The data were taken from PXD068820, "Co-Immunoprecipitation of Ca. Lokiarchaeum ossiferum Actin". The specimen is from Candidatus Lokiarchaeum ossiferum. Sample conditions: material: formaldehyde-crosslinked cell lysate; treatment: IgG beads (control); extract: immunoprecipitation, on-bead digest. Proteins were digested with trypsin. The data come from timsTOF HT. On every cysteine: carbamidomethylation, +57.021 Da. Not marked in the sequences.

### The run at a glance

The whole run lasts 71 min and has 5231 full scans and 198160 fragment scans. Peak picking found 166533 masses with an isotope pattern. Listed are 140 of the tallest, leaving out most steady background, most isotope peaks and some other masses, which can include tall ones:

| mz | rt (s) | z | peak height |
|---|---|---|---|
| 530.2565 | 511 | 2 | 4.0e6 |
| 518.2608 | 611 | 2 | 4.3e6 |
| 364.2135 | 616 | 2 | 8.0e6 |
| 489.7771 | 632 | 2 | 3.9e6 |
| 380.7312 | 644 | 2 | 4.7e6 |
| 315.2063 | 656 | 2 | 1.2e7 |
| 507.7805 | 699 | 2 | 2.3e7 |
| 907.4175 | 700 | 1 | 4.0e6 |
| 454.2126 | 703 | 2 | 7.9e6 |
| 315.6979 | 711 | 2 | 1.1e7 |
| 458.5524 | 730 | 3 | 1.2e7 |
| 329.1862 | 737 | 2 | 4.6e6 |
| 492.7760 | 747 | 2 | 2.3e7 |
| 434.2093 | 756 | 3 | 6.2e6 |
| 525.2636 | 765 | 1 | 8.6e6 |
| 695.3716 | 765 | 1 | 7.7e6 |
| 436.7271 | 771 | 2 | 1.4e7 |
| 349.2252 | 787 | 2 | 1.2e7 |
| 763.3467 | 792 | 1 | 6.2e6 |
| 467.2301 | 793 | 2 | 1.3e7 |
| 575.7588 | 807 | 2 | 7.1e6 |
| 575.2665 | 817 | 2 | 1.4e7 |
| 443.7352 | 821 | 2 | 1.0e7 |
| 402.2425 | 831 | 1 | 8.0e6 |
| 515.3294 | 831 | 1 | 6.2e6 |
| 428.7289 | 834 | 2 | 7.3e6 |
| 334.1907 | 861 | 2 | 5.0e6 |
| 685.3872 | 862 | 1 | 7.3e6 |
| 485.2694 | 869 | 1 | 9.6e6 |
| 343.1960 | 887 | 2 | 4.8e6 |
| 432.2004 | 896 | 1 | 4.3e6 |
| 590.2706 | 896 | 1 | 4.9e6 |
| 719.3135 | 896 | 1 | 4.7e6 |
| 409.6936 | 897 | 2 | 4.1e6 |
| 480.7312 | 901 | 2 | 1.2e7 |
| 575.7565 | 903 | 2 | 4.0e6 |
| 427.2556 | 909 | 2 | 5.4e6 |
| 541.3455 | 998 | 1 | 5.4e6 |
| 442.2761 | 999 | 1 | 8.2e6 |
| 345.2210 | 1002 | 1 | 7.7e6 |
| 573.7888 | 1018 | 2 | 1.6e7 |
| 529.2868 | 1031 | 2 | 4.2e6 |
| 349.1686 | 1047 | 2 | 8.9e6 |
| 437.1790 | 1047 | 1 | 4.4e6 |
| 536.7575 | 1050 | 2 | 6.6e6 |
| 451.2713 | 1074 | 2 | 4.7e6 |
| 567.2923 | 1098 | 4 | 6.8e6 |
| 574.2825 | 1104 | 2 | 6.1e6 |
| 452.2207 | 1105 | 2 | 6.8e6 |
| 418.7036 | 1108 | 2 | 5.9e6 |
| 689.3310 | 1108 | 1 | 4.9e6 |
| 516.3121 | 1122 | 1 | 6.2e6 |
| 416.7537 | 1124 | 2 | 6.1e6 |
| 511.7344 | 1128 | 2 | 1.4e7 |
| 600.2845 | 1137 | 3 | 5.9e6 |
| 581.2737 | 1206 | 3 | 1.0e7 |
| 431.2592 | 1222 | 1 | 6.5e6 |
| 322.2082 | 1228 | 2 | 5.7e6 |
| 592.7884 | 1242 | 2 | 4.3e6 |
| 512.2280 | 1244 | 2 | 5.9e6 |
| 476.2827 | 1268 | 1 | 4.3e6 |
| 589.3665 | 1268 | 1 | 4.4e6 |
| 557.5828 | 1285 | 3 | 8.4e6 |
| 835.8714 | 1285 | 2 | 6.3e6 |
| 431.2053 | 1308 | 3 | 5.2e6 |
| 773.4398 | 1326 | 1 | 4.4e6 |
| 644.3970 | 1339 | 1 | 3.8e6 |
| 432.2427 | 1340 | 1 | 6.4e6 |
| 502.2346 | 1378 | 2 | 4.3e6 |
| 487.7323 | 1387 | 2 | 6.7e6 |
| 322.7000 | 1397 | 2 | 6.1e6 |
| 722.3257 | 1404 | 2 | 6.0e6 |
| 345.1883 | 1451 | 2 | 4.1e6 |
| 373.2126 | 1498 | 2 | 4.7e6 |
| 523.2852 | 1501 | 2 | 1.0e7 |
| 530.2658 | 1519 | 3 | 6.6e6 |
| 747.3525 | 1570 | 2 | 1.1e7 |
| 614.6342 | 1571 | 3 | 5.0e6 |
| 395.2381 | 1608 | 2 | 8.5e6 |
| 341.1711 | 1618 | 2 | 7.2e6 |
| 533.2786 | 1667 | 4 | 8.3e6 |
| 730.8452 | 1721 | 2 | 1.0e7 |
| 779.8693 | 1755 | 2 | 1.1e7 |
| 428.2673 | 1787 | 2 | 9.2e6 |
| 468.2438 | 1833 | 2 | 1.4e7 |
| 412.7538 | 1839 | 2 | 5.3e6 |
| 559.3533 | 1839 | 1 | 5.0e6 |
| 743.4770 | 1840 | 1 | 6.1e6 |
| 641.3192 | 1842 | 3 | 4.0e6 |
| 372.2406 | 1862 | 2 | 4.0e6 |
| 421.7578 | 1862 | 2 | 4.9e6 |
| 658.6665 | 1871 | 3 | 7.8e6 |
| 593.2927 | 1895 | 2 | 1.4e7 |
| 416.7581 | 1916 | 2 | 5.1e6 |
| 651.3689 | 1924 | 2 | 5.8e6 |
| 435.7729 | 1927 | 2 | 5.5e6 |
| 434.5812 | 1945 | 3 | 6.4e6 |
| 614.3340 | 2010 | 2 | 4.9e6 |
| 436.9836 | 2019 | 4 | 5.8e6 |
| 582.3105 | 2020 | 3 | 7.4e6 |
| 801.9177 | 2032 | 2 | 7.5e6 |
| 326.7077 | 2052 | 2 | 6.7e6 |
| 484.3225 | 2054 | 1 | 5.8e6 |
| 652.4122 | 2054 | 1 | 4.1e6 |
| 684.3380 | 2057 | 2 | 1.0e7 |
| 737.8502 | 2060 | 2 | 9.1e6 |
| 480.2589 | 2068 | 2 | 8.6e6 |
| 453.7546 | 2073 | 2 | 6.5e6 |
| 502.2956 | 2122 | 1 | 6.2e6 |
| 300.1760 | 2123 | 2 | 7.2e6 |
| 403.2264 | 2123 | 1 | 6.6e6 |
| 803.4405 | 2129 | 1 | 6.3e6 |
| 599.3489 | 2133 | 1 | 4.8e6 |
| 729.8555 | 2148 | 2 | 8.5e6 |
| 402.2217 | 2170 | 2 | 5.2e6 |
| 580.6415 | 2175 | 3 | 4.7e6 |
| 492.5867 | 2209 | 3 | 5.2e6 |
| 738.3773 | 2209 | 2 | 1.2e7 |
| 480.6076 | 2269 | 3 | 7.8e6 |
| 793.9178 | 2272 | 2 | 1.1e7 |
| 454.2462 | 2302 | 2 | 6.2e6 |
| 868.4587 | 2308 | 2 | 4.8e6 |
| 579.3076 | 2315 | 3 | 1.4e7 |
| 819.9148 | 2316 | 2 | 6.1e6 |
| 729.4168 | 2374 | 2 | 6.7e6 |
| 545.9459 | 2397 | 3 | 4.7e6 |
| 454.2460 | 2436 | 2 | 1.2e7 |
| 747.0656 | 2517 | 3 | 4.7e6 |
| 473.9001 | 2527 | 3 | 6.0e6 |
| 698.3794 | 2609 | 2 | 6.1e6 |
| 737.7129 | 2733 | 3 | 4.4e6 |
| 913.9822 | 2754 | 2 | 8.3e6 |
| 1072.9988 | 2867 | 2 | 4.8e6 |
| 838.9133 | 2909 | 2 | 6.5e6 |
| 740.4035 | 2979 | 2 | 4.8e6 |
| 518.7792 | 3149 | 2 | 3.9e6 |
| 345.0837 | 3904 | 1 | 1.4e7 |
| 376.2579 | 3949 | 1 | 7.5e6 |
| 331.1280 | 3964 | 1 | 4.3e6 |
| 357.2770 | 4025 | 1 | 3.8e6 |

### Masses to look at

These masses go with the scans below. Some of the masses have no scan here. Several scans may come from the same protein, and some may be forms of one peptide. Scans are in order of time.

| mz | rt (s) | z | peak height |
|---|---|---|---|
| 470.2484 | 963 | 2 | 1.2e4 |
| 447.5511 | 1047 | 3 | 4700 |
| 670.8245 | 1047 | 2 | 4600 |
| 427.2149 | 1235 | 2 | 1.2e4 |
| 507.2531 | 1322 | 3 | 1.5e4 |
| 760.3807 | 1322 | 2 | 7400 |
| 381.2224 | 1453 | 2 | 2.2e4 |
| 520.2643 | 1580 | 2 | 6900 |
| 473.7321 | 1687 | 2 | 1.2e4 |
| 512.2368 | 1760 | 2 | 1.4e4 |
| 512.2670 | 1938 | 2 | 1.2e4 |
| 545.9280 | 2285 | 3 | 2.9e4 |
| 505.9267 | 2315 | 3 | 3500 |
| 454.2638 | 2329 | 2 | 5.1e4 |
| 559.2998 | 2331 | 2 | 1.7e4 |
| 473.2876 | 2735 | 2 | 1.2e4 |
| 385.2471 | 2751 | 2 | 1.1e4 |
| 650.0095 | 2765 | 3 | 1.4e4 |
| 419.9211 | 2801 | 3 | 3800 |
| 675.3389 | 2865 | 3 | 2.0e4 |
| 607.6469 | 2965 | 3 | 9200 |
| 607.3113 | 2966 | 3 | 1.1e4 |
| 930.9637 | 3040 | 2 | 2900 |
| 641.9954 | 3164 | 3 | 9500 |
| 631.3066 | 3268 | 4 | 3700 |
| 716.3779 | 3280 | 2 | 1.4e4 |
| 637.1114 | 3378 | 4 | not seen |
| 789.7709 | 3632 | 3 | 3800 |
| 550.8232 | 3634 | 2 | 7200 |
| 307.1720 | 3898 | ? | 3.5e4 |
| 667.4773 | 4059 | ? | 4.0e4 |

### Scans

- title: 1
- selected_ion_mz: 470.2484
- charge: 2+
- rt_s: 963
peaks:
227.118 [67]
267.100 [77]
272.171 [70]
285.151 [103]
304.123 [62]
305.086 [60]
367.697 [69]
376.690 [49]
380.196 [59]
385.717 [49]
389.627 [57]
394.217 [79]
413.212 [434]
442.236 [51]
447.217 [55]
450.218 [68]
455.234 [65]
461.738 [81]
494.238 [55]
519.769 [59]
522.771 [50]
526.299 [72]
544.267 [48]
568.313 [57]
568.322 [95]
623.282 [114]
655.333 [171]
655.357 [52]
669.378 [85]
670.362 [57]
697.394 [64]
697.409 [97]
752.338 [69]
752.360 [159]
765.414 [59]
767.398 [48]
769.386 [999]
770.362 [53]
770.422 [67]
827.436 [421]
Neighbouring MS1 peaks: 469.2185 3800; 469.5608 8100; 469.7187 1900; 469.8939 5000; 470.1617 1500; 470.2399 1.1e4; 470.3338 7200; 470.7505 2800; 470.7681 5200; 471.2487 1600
Interpretation: GINEIHEK
ID confidence: 98%
From: Ribulose bisphosphate carboxylase large chain (NEF87_003640, A0ABY6HV16)
Peak assignments: y3 (413.212), y4 (526.299), y5 (655.333), y6 (769.386), b3 (285.151), y6-NH3 (752.360), p-NH3^2+ (461.738)

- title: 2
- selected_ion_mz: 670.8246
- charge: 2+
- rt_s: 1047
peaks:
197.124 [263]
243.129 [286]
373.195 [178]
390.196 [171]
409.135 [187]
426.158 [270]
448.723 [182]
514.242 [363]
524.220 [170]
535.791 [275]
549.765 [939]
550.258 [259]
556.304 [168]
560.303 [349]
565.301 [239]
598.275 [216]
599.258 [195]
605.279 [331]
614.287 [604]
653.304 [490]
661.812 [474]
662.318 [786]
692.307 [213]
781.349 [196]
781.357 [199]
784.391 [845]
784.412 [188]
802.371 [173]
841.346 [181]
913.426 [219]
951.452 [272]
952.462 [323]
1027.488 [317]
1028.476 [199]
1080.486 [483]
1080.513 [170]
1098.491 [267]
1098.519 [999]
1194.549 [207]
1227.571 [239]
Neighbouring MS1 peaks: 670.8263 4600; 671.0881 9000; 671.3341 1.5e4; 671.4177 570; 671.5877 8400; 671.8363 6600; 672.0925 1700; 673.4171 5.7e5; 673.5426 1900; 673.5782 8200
Interpretation: LEANESHGLENK
ID confidence: 99%
From: Cupin type-2 domain-containing protein (NEF87_003375, A0ABY6HUJ4)
Peak assignments: y3 (390.196), y5 (560.303), y7 (784.391), y8 (913.426), y9 (1027.488), y9^2+ (514.242), y10 (1098.519), y10^2+ (549.765), y11 (1227.571), y11^2+ (614.287), b7 (781.349), b9 (951.452), b10 (1080.486), b11 (1194.549), y10-H2O (1080.513), y11-H2O^2+ (605.279), p-H2O^2+ (661.812), p-NH3^2+ (662.318), b9 13C (952.462)

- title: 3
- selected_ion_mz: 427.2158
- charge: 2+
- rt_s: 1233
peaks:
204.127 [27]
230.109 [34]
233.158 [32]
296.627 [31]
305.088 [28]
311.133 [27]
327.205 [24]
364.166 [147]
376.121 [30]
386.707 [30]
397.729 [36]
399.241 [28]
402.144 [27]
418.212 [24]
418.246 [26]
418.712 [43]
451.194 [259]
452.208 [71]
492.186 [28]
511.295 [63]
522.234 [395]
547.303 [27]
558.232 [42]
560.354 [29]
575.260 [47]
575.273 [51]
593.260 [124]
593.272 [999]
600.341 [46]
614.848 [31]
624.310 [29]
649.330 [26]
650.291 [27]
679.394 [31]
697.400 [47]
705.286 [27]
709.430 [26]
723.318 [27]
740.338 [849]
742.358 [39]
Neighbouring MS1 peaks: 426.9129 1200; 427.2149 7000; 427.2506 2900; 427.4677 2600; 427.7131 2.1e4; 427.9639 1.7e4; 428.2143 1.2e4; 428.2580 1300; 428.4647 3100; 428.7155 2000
Interpretation: IFAASCGK
ID confidence: 99%
From: Roadblock/LAMTOR2 domain-containing protein (NEF87_004545, A0ABY6HXW6)
Peak assignments: y3 (364.166), y4 (451.194), y5 (522.234), y6 (593.272), y7 (740.338), b6 (650.291), y6-H2O (575.260), y7-NH3 (723.318), p-H2O^2+ (418.212)

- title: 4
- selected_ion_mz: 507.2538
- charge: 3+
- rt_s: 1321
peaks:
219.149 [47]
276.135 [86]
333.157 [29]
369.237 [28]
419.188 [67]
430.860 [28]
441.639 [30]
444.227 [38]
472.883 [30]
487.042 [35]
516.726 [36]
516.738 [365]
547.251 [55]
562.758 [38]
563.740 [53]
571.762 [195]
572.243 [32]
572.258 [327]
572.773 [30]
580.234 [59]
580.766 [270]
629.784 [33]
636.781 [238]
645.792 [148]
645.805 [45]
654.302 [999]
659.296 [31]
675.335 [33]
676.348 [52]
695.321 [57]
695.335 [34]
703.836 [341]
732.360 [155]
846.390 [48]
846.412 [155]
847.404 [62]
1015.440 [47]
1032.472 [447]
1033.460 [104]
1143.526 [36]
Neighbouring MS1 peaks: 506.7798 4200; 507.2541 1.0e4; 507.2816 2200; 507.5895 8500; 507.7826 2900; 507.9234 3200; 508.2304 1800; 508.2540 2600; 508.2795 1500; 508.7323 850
Interpretation: IVFQGENGKQEDR
ID confidence: 99%
From: Thiol:disulfide interchange protein DsbD (NEF87_001335, A0ABY6HNR5)
Peak assignments: y3 (419.188), y4 (547.251), y5 (675.335), y6 (732.360), y7 (846.412), y9 (1032.472), y9^2+ (516.738), y10^2+ (580.766), y11^2+ (654.302), y12^2+ (703.836), y9-NH3 (1015.440), y10-H2O^2+ (571.762), y10-NH3^2+ (572.258), y11-NH3^2+ (645.792), y12-NH3^2+ (695.321), int(FQ) (276.135), int(FQG) (333.157)

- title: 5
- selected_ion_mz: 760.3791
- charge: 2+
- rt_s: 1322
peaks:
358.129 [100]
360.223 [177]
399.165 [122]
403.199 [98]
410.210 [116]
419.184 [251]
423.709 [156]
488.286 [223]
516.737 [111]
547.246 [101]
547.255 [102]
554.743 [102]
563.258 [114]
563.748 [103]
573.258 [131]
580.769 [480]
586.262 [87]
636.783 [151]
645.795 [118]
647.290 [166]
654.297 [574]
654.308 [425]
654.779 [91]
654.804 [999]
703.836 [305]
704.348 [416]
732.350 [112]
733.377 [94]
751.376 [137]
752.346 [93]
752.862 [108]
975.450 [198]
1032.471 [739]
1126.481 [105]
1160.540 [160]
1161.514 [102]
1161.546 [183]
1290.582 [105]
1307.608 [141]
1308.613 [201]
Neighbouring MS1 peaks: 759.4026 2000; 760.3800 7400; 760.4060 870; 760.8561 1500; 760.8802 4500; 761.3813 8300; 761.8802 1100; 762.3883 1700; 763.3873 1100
The same neutral mass as scan 4, at another charge and at about the same time. The peaks in common include scan 4's y3, y4, y6, y9, y9^2+, y10^2+, y11^2+ and y12^2+.
Interpretation: IVFQGENGKQEDR
ID confidence: 99%
From: Thiol:disulfide interchange protein DsbD (NEF87_001335, A0ABY6HNR5)
Peak assignments: y3 (419.184), y4 (547.246), y6 (732.350), y7^2+ (423.709), y8 (975.450), y9 (1032.471), y9^2+ (516.737), y10 (1160.540), y10^2+ (580.769), y11 (1307.608), y11^2+ (654.297), y12^2+ (703.836), b3 (360.223), b4 (488.286), y11-NH3 (1290.582), y11-NH3^2+ (645.795), p-H2O^2+ (751.376), y10 13C (1161.546), y11 13C (1308.613)

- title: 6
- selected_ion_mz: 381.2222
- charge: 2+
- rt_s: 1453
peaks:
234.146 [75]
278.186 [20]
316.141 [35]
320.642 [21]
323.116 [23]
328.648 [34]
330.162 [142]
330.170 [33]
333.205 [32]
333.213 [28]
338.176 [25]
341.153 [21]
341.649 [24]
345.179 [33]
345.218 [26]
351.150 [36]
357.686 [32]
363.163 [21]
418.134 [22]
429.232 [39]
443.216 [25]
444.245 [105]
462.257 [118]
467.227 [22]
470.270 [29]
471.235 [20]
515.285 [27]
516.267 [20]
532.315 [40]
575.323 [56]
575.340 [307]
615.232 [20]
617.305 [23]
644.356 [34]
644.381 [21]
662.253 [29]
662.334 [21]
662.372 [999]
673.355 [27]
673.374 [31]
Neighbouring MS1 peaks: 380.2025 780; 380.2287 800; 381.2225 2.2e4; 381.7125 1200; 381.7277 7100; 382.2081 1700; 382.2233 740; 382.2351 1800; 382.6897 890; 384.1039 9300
Interpretation: VSIEVSK
ID confidence: 90%
From: GTP-binding protein (NEF87_000693, A0ABY6HLM2)
Peak assignments: y2 (234.146), y3 (333.213), y4 (462.257), y5 (575.340), y6 (662.372), b4 (429.232), y4-H2O (444.245), y6-H2O (644.356)

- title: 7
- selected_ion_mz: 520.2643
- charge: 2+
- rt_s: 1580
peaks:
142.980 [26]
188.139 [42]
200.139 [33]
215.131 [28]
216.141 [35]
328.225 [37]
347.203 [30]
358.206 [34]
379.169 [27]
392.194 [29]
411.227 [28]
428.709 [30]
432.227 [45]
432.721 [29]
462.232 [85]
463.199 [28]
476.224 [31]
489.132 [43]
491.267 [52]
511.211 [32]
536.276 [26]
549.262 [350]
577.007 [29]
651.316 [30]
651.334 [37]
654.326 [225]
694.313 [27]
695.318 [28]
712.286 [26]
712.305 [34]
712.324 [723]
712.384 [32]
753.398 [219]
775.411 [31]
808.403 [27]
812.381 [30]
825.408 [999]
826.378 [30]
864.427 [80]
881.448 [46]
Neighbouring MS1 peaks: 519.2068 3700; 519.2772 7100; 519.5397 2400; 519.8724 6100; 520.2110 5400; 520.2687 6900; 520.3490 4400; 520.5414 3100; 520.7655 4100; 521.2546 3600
Interpretation: ASQVYVNMK
ID confidence: 99%
From: Bifunctional protein FolD (folD, A0ABY6HMG5)
Peak assignments: y3 (392.194), y4 (491.267), y5 (654.326), y6 (753.398), y7 (881.448), b5 (549.262), y7-NH3 (864.427), y7-NH3^2+ (432.721)

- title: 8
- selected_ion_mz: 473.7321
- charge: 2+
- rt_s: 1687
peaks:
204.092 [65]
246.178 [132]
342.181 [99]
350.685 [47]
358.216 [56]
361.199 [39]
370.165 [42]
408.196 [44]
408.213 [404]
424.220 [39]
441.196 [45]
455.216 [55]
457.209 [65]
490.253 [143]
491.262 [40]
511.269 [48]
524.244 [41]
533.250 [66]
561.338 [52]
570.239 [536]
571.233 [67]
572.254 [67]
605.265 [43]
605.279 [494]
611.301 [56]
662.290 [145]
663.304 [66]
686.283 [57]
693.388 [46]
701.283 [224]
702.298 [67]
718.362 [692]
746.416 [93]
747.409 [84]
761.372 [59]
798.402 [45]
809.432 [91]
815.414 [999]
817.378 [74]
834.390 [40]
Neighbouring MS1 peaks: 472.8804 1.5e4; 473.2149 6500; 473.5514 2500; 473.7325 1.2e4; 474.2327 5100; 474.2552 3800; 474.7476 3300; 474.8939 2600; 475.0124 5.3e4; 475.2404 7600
Interpretation: MPLDEDVK
ID confidence: 99%
From: VCP-like ATPase (NEF87_004010, A0ABY6HW16)
Peak assignments: y2 (246.178), y4 (490.253), y5 (605.279), y6 (718.362), y7 (815.414), y7^2+ (408.213), b3 (342.181), b4 (457.209), b6 (701.283), y6-H2O^2+ (350.685), y7-NH3 (798.402), int(PLDE) (455.216), int(PLDED) (570.239)

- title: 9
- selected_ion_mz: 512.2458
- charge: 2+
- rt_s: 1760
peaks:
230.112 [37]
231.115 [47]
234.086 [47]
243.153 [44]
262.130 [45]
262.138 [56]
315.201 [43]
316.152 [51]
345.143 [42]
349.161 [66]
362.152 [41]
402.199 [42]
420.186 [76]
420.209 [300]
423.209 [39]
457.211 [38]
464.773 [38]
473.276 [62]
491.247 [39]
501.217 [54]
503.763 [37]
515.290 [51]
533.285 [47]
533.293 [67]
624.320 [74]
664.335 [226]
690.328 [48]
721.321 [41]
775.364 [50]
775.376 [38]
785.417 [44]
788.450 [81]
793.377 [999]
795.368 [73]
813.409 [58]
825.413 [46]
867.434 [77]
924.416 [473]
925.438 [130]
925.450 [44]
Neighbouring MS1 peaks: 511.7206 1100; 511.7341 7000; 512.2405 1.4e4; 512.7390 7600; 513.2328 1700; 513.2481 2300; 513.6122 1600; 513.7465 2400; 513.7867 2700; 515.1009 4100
Interpretation: VMEMIASDK
ID confidence: 99%
From: Bifunctional protein FolD (folD, A0ABY6HMG5)
Peak assignments: y2 (262.138), y4 (420.209), y5 (533.293), y6 (664.335), y7 (793.377), y8 (924.416), b2 (231.115), y4-H2O (402.199), y7-H2O (775.364)

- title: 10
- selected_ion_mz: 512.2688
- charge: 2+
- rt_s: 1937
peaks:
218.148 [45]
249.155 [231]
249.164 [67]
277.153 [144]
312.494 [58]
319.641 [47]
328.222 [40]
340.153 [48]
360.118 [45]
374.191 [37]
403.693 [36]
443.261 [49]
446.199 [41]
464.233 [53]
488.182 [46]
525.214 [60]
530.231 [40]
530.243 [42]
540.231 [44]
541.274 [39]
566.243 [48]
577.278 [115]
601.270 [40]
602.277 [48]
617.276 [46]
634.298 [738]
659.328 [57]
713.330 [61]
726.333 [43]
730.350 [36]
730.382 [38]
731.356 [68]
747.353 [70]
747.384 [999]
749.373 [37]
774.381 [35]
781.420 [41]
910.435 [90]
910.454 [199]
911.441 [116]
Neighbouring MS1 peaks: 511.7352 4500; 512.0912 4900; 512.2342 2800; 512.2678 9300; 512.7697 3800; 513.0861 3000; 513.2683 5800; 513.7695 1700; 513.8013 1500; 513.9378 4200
Interpretation: LYLGNMNAK
ID confidence: 98%
From: GDP-mannose 4,6-dehydratase (gmd, A0ABY6HZN3)
Peak assignments: y2 (218.148), y5 (577.278), y6 (634.298), y7 (747.384), y7^2+ (374.191), y8 (910.454), b2 (277.153), y4-NH3 (446.199), y6-NH3 (617.276), y7-NH3 (730.350), a2 (249.164)

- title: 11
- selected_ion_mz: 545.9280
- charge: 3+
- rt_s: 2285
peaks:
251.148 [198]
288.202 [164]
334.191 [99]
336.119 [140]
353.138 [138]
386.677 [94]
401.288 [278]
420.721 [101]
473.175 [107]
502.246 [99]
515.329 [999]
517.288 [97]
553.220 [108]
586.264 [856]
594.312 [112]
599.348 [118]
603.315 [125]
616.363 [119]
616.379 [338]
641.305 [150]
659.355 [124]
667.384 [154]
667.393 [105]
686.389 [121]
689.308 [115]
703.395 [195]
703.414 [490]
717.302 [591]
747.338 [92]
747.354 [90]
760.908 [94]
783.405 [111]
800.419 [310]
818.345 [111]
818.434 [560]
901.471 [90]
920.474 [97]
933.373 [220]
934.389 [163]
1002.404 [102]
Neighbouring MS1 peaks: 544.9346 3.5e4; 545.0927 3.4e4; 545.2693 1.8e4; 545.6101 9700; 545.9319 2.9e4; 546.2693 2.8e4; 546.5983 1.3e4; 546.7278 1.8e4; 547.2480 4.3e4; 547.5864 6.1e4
Interpretation: LHYGDMTDSTNLIR
ID confidence: 99%
From: GDP-mannose 4,6-dehydratase (gmd, A0ABY6HZN3)
Peak assignments: y2 (288.202), y3 (401.288), y4 (515.329), y5 (616.379), y6 (703.414), y7 (818.434), b2 (251.148), b5 (586.264), b6 (717.302), b7 (818.345), b8 (933.373), y5-NH3 (599.348), y6-NH3 (686.389), y7-H2O (800.419), y8-H2O (901.471), b9-H2O (1002.404), a6 (689.308), int(YGD) (336.119), int(HYGD) (473.175)

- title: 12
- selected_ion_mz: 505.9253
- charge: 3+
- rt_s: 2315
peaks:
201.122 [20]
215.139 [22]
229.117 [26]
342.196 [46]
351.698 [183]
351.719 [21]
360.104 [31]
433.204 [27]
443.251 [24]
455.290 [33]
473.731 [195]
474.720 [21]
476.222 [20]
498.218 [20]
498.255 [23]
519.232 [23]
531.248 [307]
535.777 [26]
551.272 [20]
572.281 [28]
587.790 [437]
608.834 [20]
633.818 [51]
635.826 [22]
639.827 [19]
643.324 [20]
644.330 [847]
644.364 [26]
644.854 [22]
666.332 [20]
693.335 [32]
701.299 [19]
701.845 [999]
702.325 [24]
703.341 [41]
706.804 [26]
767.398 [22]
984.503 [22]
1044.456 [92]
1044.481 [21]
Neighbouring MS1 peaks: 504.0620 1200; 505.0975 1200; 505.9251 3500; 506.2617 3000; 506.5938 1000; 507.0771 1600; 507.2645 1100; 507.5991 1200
Interpretation: IDLIDEDIREER
ID confidence: 99%
From: GTP-binding protein (NEF87_000693, A0ABY6HLM2)
Peak assignments: y3 (433.204), y5^2+ (351.698), y7^2+ (473.731), y8^2+ (531.248), y9^2+ (587.790), y10^2+ (644.330), y11^2+ (701.845), b2 (229.117), b3 (342.196), b4 (455.290), y4-NH3 (572.281), y8-NH3 (1044.456), y10-NH3^2+ (635.826), y11-NH3^2+ (693.335), a2 (201.122), int(DED) (360.104)

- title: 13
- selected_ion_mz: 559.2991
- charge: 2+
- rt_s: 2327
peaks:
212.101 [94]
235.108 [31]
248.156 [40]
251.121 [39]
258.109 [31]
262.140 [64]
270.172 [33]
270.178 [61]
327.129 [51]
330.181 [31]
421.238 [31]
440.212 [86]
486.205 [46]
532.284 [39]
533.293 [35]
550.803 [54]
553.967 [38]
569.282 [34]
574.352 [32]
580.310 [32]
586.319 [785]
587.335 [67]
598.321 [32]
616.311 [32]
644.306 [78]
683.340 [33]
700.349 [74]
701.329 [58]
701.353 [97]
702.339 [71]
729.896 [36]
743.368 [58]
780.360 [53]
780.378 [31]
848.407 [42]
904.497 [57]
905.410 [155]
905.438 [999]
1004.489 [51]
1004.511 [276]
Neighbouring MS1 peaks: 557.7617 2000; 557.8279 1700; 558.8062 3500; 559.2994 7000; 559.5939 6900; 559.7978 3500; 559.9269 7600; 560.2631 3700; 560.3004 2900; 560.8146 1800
Interpretation: IVGFDPNIDK
ID confidence: 99%
From: Thiol:disulfide interchange protein DsbD (NEF87_001335, A0ABY6HNR5)
Peak assignments: y2 (262.140), y5 (586.319), y6 (701.353), y7 (848.407), y8 (905.438), y9 (1004.511), b3 (270.178), b5 (532.284), b7 (743.368), y5-NH3 (569.282), y6-H2O (683.340), int(PN) (212.101), int(DPN) (327.129), int(DPNI) (440.212)

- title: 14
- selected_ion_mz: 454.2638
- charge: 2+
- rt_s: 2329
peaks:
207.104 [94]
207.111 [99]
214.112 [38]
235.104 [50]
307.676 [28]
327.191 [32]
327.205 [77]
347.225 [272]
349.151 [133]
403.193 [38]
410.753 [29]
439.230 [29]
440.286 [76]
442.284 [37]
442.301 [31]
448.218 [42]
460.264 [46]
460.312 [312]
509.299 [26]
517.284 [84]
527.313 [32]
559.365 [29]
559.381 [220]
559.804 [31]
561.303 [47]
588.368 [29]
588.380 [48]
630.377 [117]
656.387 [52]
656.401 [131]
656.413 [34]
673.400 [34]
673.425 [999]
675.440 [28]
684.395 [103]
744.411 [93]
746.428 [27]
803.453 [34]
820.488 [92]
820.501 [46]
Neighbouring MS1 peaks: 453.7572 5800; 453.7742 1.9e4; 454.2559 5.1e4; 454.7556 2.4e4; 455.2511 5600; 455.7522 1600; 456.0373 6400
Interpretation: SFNVILSK
ID confidence: 99%
From: Roadblock/LAMTOR2 domain-containing protein (NEF87_004545, A0ABY6HXW6)
Peak assignments: y3 (347.225), y4 (460.312), y5 (559.381), y6 (673.425), y7 (820.488), y7^2+ (410.753), b2 (235.104), b3 (349.151), b4 (448.218), b5 (561.303), y4-H2O (442.301), y6-NH3 (656.401), a2 (207.111), int(NVI) (327.205), int(NVIL) (440.286)

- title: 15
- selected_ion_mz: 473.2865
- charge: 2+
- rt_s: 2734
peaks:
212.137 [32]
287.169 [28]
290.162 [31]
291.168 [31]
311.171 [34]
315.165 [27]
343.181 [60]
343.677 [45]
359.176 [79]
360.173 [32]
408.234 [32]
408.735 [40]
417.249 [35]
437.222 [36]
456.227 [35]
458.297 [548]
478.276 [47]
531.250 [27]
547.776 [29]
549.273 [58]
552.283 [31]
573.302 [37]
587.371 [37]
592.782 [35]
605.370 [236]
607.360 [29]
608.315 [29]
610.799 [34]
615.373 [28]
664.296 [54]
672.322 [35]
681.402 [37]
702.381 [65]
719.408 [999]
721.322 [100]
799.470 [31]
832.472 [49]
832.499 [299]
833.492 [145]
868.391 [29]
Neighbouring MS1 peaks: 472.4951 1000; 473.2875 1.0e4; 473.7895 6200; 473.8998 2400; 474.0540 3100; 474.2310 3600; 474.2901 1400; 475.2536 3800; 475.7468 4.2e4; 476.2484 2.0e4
Interpretation: LLNFPITK
ID confidence: 90%
From: VCP-like ATPase (NEF87_004010, A0ABY6HW16)
Peak assignments: y4 (458.297), y5 (605.370), y6 (719.408), y7 (832.499), b7 (799.470), y6-NH3 (702.381), y7-NH3^2+ (408.234), b6-NH3 (681.402)
Further peaks fit a co-eluting peptide: SLHTLFGDELCK, 3+, precursor 473.90. Ions: y4 (549.273), y5 (664.296), y6 (721.322), y7 (868.391)

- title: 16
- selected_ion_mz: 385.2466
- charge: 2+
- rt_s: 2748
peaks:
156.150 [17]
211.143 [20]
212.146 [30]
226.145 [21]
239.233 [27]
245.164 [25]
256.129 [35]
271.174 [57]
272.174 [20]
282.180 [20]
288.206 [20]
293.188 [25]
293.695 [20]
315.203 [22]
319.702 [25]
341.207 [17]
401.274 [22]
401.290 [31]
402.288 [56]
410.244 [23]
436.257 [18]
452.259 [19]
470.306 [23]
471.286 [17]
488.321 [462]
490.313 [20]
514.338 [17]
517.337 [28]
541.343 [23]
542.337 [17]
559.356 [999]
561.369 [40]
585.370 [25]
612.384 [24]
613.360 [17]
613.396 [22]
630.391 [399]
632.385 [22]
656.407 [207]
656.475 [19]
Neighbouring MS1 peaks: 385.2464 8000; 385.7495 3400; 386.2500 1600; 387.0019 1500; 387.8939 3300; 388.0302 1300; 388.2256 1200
Interpretation: LPAVITR
ID confidence: 30%
Other possibilities: something unlisted - 70%
From: GDP-mannose 4,6-dehydratase (NEF87_004323, A0ABY6HWY5), if the peptide is right
Peak assignments: y4 (488.321), y5 (559.356), y6 (656.407), b2 (211.143), b3 (282.180), y4-H2O (470.306), y4-NH3 (471.286), y5-H2O (541.343), y5-H2O^2+ (271.174), y6-H2O^2+ (319.702)

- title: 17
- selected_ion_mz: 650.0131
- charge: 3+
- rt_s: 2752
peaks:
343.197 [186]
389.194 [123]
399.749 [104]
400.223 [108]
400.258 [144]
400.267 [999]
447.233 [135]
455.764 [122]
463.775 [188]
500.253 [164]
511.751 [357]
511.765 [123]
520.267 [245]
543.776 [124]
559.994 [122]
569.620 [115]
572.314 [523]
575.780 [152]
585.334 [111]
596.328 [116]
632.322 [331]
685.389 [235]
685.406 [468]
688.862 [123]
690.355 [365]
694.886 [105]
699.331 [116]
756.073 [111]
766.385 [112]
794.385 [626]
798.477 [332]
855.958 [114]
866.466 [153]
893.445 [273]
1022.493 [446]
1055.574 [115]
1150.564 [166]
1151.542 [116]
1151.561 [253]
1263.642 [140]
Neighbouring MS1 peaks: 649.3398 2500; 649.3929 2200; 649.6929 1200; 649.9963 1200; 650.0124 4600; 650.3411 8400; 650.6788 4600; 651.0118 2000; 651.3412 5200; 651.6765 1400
Interpretation: YFRPTEVEQLLGDPRK
ID confidence: 90%
From: GDP-mannose 4,6-dehydratase (gmd, A0ABY6HZN3)
Peak assignments: y3 (400.267), y5 (572.314), y6 (685.406), y6^2+ (343.197), y7 (798.477), y7^2+ (399.749), y8^2+ (463.775), y9 (1055.574), b6 (794.385), b7 (893.445), b7^2+ (447.233), b8 (1022.493), b8^2+ (511.751), b9 (1150.564), b9^2+ (575.780), b10 (1263.642), b10^2+ (632.322), b11^2+ (688.862), b13-NH3^2+ (766.385)

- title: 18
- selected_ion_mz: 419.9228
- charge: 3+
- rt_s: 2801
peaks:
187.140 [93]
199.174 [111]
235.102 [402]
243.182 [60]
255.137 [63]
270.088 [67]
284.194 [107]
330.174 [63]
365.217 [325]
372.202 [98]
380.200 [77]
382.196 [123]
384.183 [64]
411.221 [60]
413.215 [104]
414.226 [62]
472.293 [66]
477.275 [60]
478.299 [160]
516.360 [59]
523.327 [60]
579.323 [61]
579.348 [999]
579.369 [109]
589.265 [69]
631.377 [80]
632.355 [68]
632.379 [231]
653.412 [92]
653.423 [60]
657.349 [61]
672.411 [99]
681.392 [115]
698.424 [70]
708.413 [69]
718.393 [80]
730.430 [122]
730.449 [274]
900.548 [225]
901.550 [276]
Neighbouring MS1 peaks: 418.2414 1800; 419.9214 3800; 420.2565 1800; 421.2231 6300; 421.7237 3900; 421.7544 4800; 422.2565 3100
Interpretation: MILGLVDQLKK
ID confidence: 90%
From: Thiol:disulfide interchange protein DsbD (NEF87_001335, A0ABY6HNR5)
Peak assignments: y4 (516.360), y5 (631.377), y6 (730.449), y8 (900.548)

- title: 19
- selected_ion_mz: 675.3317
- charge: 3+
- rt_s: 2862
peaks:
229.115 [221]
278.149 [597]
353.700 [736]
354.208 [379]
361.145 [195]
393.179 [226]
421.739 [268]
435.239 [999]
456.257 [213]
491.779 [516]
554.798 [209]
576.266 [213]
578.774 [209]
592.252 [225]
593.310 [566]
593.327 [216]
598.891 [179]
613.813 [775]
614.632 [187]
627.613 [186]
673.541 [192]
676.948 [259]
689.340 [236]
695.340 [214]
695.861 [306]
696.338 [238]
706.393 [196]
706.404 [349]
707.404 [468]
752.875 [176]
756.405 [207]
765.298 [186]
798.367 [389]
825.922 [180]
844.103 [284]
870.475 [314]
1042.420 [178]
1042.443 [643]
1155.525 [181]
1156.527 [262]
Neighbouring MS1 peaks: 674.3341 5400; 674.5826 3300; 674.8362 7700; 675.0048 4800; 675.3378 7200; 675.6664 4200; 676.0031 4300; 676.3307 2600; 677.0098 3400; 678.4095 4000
Interpretation: GRIEHLYIDEYIEDMK
ID confidence: 99%
From: GDP-mannose 4,6-dehydratase (gmd, A0ABY6HZN3)
Peak assignments: y2 (278.149), y3 (393.179), y6 (798.367), y8 (1042.443), y9 (1155.525), b4 (456.257), b5 (593.310), b6 (706.404), b6^2+ (353.700), b7^2+ (435.239), b8^2+ (491.779), b10^2+ (613.813), b11^2+ (695.340)

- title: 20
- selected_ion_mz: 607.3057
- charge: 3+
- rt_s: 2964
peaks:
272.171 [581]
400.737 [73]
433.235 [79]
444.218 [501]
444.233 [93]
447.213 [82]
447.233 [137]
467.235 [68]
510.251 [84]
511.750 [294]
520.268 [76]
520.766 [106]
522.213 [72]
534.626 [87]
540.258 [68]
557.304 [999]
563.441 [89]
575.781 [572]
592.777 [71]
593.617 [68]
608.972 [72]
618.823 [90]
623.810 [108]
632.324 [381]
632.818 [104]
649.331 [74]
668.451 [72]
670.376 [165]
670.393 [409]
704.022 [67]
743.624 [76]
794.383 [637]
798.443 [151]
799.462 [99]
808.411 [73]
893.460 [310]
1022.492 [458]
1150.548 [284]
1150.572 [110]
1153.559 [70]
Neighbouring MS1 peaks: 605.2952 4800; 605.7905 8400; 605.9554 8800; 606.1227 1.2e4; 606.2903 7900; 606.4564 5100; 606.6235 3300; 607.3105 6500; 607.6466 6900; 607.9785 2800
Compared with scan 17, this peptide measures about 128.12 Da lighter. Shared peaks include scan 17's b6, b7, b7^2+, b8, b8^2+, b9, b9^2+ and b10^2+.
Interpretation: YFRPTEVEQLLGDPR
ID confidence: 90%
From: GDP-mannose 4,6-dehydratase (gmd, A0ABY6HZN3)
Peak assignments: y2 (272.171), y4 (444.218), y5 (557.304), y6 (670.393), y7 (798.443), b3 (467.235), b6 (794.383), b7 (893.460), b7^2+ (447.233), b8 (1022.492), b8^2+ (511.750), b9 (1150.548), b9^2+ (575.781), b10^2+ (632.324), b10-NH3^2+ (623.810)

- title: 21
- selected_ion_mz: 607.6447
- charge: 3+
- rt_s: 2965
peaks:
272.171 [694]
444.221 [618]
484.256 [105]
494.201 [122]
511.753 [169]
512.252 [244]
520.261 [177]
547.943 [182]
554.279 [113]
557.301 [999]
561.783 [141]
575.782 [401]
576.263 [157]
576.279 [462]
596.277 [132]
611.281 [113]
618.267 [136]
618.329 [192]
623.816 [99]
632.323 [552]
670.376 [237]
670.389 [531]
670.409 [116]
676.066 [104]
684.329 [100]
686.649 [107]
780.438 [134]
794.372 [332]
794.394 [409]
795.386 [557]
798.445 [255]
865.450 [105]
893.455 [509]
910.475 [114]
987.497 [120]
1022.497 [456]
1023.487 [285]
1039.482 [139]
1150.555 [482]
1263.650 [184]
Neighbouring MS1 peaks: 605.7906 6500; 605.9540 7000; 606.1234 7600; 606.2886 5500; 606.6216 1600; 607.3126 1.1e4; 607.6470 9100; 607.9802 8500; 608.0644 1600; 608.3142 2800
Interpretation: YFRPTEVEQLLGDPR isolated at M+1
ID confidence: 90%
From: GDP-mannose 4,6-dehydratase (gmd, A0ABY6HZN3)
Peak assignments: y2 (272.171), y4 (444.221), y5 (557.301), y6 (670.389), y7 (798.445), b6 (794.394), b7 (893.455), b8 (1022.497), b8^2+ (511.753), b9 (1150.555), b9^2+ (575.782), b10 (1263.650), b10^2+ (632.323), y7-H2O (780.438), y8-NH3 (910.475), b10-NH3^2+ (623.816), int(RPTE) (484.256), b8^2+ 13C (512.252), b9^2+ 13C (576.279)

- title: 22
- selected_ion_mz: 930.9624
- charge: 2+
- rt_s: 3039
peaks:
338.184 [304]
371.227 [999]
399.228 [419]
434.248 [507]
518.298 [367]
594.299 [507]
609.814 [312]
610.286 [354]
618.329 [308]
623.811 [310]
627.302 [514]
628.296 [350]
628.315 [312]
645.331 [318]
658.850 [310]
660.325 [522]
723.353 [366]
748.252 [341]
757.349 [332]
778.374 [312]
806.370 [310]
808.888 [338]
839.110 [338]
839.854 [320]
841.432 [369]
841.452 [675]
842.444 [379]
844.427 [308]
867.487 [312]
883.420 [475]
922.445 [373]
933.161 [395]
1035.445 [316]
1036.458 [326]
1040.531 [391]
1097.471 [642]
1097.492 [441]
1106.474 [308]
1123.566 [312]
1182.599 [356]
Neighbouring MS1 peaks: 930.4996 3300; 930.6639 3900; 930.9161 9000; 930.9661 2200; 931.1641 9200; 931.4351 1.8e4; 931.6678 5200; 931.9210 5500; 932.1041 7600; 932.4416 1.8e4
Interpretation: IDGIFNYTTADNVVYR
ID confidence: 60%
Other possibilities: something unlisted - 40%
From: Small ribosomal subunit protein eS1 (rps3ae, A0ABY6HJZ7), if the peptide is right
Peak assignments: y2 (338.184), b4 (399.228), b6 (660.325), y12-NH3^2+ (723.353), b7-NH3 (806.370), a4 (371.227), p-NH3^2+ (922.445)

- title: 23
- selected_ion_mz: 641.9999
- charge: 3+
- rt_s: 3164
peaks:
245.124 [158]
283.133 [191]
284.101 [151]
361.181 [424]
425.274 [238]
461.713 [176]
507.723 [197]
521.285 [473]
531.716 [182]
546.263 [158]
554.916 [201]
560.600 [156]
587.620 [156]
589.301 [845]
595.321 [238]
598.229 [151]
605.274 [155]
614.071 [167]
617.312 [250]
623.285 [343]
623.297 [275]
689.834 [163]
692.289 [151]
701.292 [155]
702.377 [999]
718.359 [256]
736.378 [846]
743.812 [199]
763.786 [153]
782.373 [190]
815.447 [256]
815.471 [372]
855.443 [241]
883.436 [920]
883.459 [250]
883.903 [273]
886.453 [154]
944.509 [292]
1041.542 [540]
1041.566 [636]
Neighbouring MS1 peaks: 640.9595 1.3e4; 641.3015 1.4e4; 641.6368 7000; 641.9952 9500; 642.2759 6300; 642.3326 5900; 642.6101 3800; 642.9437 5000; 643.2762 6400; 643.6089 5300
Interpretation: AGHGAQTIFPELIIDGER
ID confidence: 90%
From: Ribulose bisphosphate carboxylase large chain (NEF87_003640, A0ABY6HV16)
Peak assignments: y3 (361.181), y5 (589.301), y6 (702.377), y7 (815.471), y8 (944.509), y9 (1041.566), y9^2+ (521.285), b7 (623.285), b8 (736.378), b9 (883.436), b7-H2O (605.274), b8-H2O (718.359), b11-H2O^2+ (546.263)

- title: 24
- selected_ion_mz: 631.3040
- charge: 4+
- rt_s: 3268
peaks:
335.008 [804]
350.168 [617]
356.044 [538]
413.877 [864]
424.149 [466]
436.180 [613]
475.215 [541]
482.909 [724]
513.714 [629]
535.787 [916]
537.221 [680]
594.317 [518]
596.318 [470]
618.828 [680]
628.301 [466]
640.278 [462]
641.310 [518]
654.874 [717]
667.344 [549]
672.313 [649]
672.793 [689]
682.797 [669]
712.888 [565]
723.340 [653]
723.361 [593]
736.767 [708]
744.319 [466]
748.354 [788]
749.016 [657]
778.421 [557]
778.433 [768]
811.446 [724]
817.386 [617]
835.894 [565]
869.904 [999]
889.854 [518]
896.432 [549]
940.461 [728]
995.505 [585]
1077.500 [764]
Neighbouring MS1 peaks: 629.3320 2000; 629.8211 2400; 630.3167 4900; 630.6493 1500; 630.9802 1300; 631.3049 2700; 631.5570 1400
Interpretation: VYLDHSAYQIMMEYALAHPNR
ID confidence: 90%
From: JAB1/MPN/MOV34 metalloenzyme domain-containing protein (NEF87_001502, A0ABY6HS55)
Peak assignments: y5 (594.317), y7 (778.433), y12^2+ (723.361), b5 (628.301), b8^2+ (475.215), b9 (1077.500)

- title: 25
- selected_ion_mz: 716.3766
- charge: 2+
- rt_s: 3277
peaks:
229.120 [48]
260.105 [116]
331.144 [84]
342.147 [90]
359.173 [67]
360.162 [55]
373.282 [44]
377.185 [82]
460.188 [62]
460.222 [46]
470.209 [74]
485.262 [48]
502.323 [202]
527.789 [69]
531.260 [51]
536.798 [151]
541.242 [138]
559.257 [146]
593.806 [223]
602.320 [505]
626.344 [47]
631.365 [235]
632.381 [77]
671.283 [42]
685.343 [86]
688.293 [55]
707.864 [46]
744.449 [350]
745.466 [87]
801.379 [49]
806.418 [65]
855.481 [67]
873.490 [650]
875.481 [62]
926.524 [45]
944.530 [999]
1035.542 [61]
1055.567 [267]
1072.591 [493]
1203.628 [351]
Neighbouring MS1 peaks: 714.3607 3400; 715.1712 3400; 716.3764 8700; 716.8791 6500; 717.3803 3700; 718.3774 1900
Interpretation: EVMQAELEELIK
ID confidence: 99%
From: Thiol:disulfide interchange protein DsbD (NEF87_001335, A0ABY6HNR5)
Peak assignments: y3 (373.282), y4 (502.323), y5 (631.365), y6 (744.449), y7 (873.490), y8 (944.530), y9 (1072.591), y9^2+ (536.798), y10 (1203.628), y10^2+ (602.320), b2 (229.120), b3 (360.162), b5 (559.257), b6 (688.293), b7 (801.379), y7-H2O (855.481), y8-H2O (926.524), y9-NH3 (1055.567), y9-H2O^2+ (527.789), y10-NH3^2+ (593.806), b3-H2O (342.147), b4-H2O (470.209), b5-H2O (541.242), b6-NH3 (671.283), a5 (531.260), p-NH3^2+ (707.864), int(MQ) (260.105), int(MQA) (331.144), int(VMQ) (359.173), int(MQAE) (460.188), int(LEEL) (485.262)

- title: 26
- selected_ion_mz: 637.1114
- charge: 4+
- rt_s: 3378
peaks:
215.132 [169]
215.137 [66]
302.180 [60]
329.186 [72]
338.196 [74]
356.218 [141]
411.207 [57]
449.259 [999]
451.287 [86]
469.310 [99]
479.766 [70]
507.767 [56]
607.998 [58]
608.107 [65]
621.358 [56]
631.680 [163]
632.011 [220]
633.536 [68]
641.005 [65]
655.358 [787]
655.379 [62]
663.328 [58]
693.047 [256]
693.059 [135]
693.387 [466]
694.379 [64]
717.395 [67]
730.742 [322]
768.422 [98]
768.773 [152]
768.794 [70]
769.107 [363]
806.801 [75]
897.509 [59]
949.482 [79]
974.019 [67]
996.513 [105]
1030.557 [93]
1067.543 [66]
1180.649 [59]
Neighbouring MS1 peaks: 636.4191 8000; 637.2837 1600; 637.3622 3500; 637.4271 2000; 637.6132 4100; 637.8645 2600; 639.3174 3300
Interpretation: EIILIAATNRPDILDPALMRPGR
ID confidence: 90%
From: VCP-like ATPase (NEF87_004010, A0ABY6HW16)
Peak assignments: y8 (897.509), y8^2+ (449.259), y16^3+ (607.998), y17^3+ (631.680), y18^3+ (655.358), y19^3+ (693.047), y20^3+ (730.742), b3 (356.218), b4 (469.310), y13-NH3^2+ (717.395), y18-NH3^2+ (974.019), y19-NH3^2+ (1030.557), b4-H2O (451.287), a2 (215.137), y17^3+ 13C (632.011), y19^3+ 13C (693.387)

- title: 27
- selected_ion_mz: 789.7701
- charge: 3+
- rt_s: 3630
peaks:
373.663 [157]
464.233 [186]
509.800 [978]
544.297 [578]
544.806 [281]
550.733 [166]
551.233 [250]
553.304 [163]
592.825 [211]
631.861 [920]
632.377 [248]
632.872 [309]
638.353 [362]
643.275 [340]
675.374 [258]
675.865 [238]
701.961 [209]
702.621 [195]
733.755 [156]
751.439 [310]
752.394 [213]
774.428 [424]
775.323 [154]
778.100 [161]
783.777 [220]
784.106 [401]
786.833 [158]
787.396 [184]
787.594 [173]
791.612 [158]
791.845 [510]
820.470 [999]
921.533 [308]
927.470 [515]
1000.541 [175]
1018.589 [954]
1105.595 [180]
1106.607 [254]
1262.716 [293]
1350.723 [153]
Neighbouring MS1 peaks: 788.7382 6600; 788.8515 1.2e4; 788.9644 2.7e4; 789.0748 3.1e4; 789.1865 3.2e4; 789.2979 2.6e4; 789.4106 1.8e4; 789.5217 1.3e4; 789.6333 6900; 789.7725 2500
Interpretation: IAGSHIAGIPTSPFPGIIGTSVFK
ID confidence: 90%
From: Coenzyme A disulfide reductase (NEF87_000370, A0ABY6HKP4)
Peak assignments: y6 (638.353), y7 (751.439), y9 (921.533), y10 (1018.589), y10^2+ (509.800), y12 (1262.716), y12^2+ (631.861), y15^2+ (774.428), b9 (820.470), b12 (1105.595), b12^2+ (553.304), b14^2+ (675.374), b16^2+ (752.394), b11-H2O (1000.541), b12-H2O^2+ (544.297), b13-H2O^2+ (592.825), p-H2O^3+ (783.777), p-NH3^3+ (784.106)

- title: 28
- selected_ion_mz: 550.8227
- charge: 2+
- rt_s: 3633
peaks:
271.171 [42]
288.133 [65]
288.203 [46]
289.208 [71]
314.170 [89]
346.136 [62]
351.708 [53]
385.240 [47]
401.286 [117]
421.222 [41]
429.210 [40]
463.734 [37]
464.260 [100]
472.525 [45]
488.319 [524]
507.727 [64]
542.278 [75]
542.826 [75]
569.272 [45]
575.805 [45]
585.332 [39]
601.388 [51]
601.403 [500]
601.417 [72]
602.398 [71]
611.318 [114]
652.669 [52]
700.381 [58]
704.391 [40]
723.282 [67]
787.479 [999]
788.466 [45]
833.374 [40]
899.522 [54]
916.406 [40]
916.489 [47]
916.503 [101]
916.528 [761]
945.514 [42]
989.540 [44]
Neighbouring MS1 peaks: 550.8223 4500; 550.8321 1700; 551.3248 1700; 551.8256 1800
Interpretation: ALEWLSLIR
ID confidence: 75%
Other possibilities: something unlisted - 25%
Peak assignments: y2 (288.203), y3 (401.286), y4 (488.319), y5 (601.403), y6 (787.479), y7 (916.528), b3 (314.170), y6-H2O^2+ (385.240), int(LEW) (429.210)

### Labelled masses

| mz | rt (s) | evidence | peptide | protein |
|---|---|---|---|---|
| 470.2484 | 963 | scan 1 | GINEIHEK | Ribulose bisphosphate carboxylase large chain (A0ABY6HV16) |
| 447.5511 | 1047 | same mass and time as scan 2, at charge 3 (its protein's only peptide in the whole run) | LEANESHGLENK | Cupin type-2 domain-containing protein (A0ABY6HUJ4) (rests on one peptide) |
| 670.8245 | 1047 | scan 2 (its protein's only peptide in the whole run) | LEANESHGLENK | Cupin type-2 domain-containing protein (A0ABY6HUJ4) (rests on one peptide) |
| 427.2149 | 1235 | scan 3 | IFAASCGK | Roadblock/LAMTOR2 domain-containing protein (A0ABY6HXW6) |
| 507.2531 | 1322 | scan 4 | IVFQGENGKQEDR | Thiol:disulfide interchange protein DsbD (A0ABY6HNR5) |
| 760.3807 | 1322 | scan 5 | IVFQGENGKQEDR | Thiol:disulfide interchange protein DsbD (A0ABY6HNR5) |
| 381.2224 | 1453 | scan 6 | VSIEVSK | GTP-binding protein (A0ABY6HLM2) |
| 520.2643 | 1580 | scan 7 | ASQVYVNMK | folD |
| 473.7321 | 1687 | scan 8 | MPLDEDVK | VCP-like ATPase (A0ABY6HW16) |
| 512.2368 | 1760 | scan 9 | VMEMIASDK | folD |
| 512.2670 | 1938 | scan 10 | LYLGNMNAK | gmd |
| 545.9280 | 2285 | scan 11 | LHYGDMTDSTNLIR | gmd |
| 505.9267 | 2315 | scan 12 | IDLIDEDIREER | GTP-binding protein (A0ABY6HLM2) |
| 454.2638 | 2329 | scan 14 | SFNVILSK | Roadblock/LAMTOR2 domain-containing protein (A0ABY6HXW6) |
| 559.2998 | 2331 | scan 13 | IVGFDPNIDK | Thiol:disulfide interchange protein DsbD (A0ABY6HNR5) |
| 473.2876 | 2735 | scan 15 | LLNFPITK | VCP-like ATPase (A0ABY6HW16) |
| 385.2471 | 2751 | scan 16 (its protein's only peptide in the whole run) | LPAVITR (only a guess) | GDP-mannose 4,6-dehydratase (A0ABY6HWY5), if the peptide is right (rests on one peptide) |
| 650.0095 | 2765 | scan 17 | YFRPTEVEQLLGDPRK | gmd |
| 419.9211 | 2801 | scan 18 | MILGLVDQLKK | Thiol:disulfide interchange protein DsbD (A0ABY6HNR5) |
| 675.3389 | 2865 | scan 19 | GRIEHLYIDEYIEDMK | gmd |
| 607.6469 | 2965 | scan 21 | YFRPTEVEQLLGDPR isolated at M+1 | gmd |
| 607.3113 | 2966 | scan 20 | YFRPTEVEQLLGDPR | gmd |
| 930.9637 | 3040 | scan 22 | IDGIFNYTTADNVVYR (uncertain) | rps3ae, if the peptide is right |
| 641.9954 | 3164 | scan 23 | AGHGAQTIFPELIIDGER | Ribulose bisphosphate carboxylase large chain (A0ABY6HV16) |
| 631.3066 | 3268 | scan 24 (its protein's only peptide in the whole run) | VYLDHSAYQIMMEYALAHPNR | JAB1/MPN/MOV34 metalloenzyme domain-containing protein (A0ABY6HS55) (rests on one peptide) |
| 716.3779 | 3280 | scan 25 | EVMQAELEELIK | Thiol:disulfide interchange protein DsbD (A0ABY6HNR5) |
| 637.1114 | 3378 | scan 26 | EIILIAATNRPDILDPALMRPGR | VCP-like ATPase (A0ABY6HW16) |
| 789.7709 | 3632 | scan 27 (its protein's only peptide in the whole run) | IAGSHIAGIPTSPFPGIIGTSVFK | Coenzyme A disulfide reductase (A0ABY6HKP4) (rests on one peptide) |
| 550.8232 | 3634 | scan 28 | ALEWLSLIR (uncertain) | - |
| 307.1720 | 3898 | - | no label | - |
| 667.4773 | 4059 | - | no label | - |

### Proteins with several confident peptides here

- Scans 1 and 23: 2 peptides of Ribulose bisphosphate carboxylase large chain (NEF87_003640, A0ABY6HV16). These scans cover residues 263-270 and 333-350 of its 555 residues.
- Scans 3 and 14: 2 peptides of Roadblock/LAMTOR2 domain-containing protein (NEF87_004545, A0ABY6HXW6). These scans cover residues 7-14 and 86-93 of its 150 residues.
- Scans 4, 5, 13, 18 and 25: 4 peptides of Thiol:disulfide interchange protein DsbD (NEF87_001335, A0ABY6HNR5). These scans cover residues 4-15 and 87-120 of its 152 residues.
- Scans 6 and 12: 2 peptides of GTP-binding protein (NEF87_000693, A0ABY6HLM2). These scans cover residues 7-13 and 169-180 of its 245 residues.
- Scans 7 and 9: 2 peptides of Bifunctional protein FolD (folD, A0ABY6HMG5). These scans cover residues 46-54 and 112-120 of its 287 residues.
- Scans 8, 15 and 26: 3 peptides of VCP-like ATPase (NEF87_004010, A0ABY6HW16). These scans cover residues 132-139, 378-385 and 605-627 of its 746 residues.
- Scans 10, 11, 17, 19, 20 and 21: 5 peptides of GDP-mannose 4,6-dehydratase (gmd, A0ABY6HZN3). These scans cover residues 41-56, 63-76, 219-227 and 304-319 of its 354 residues.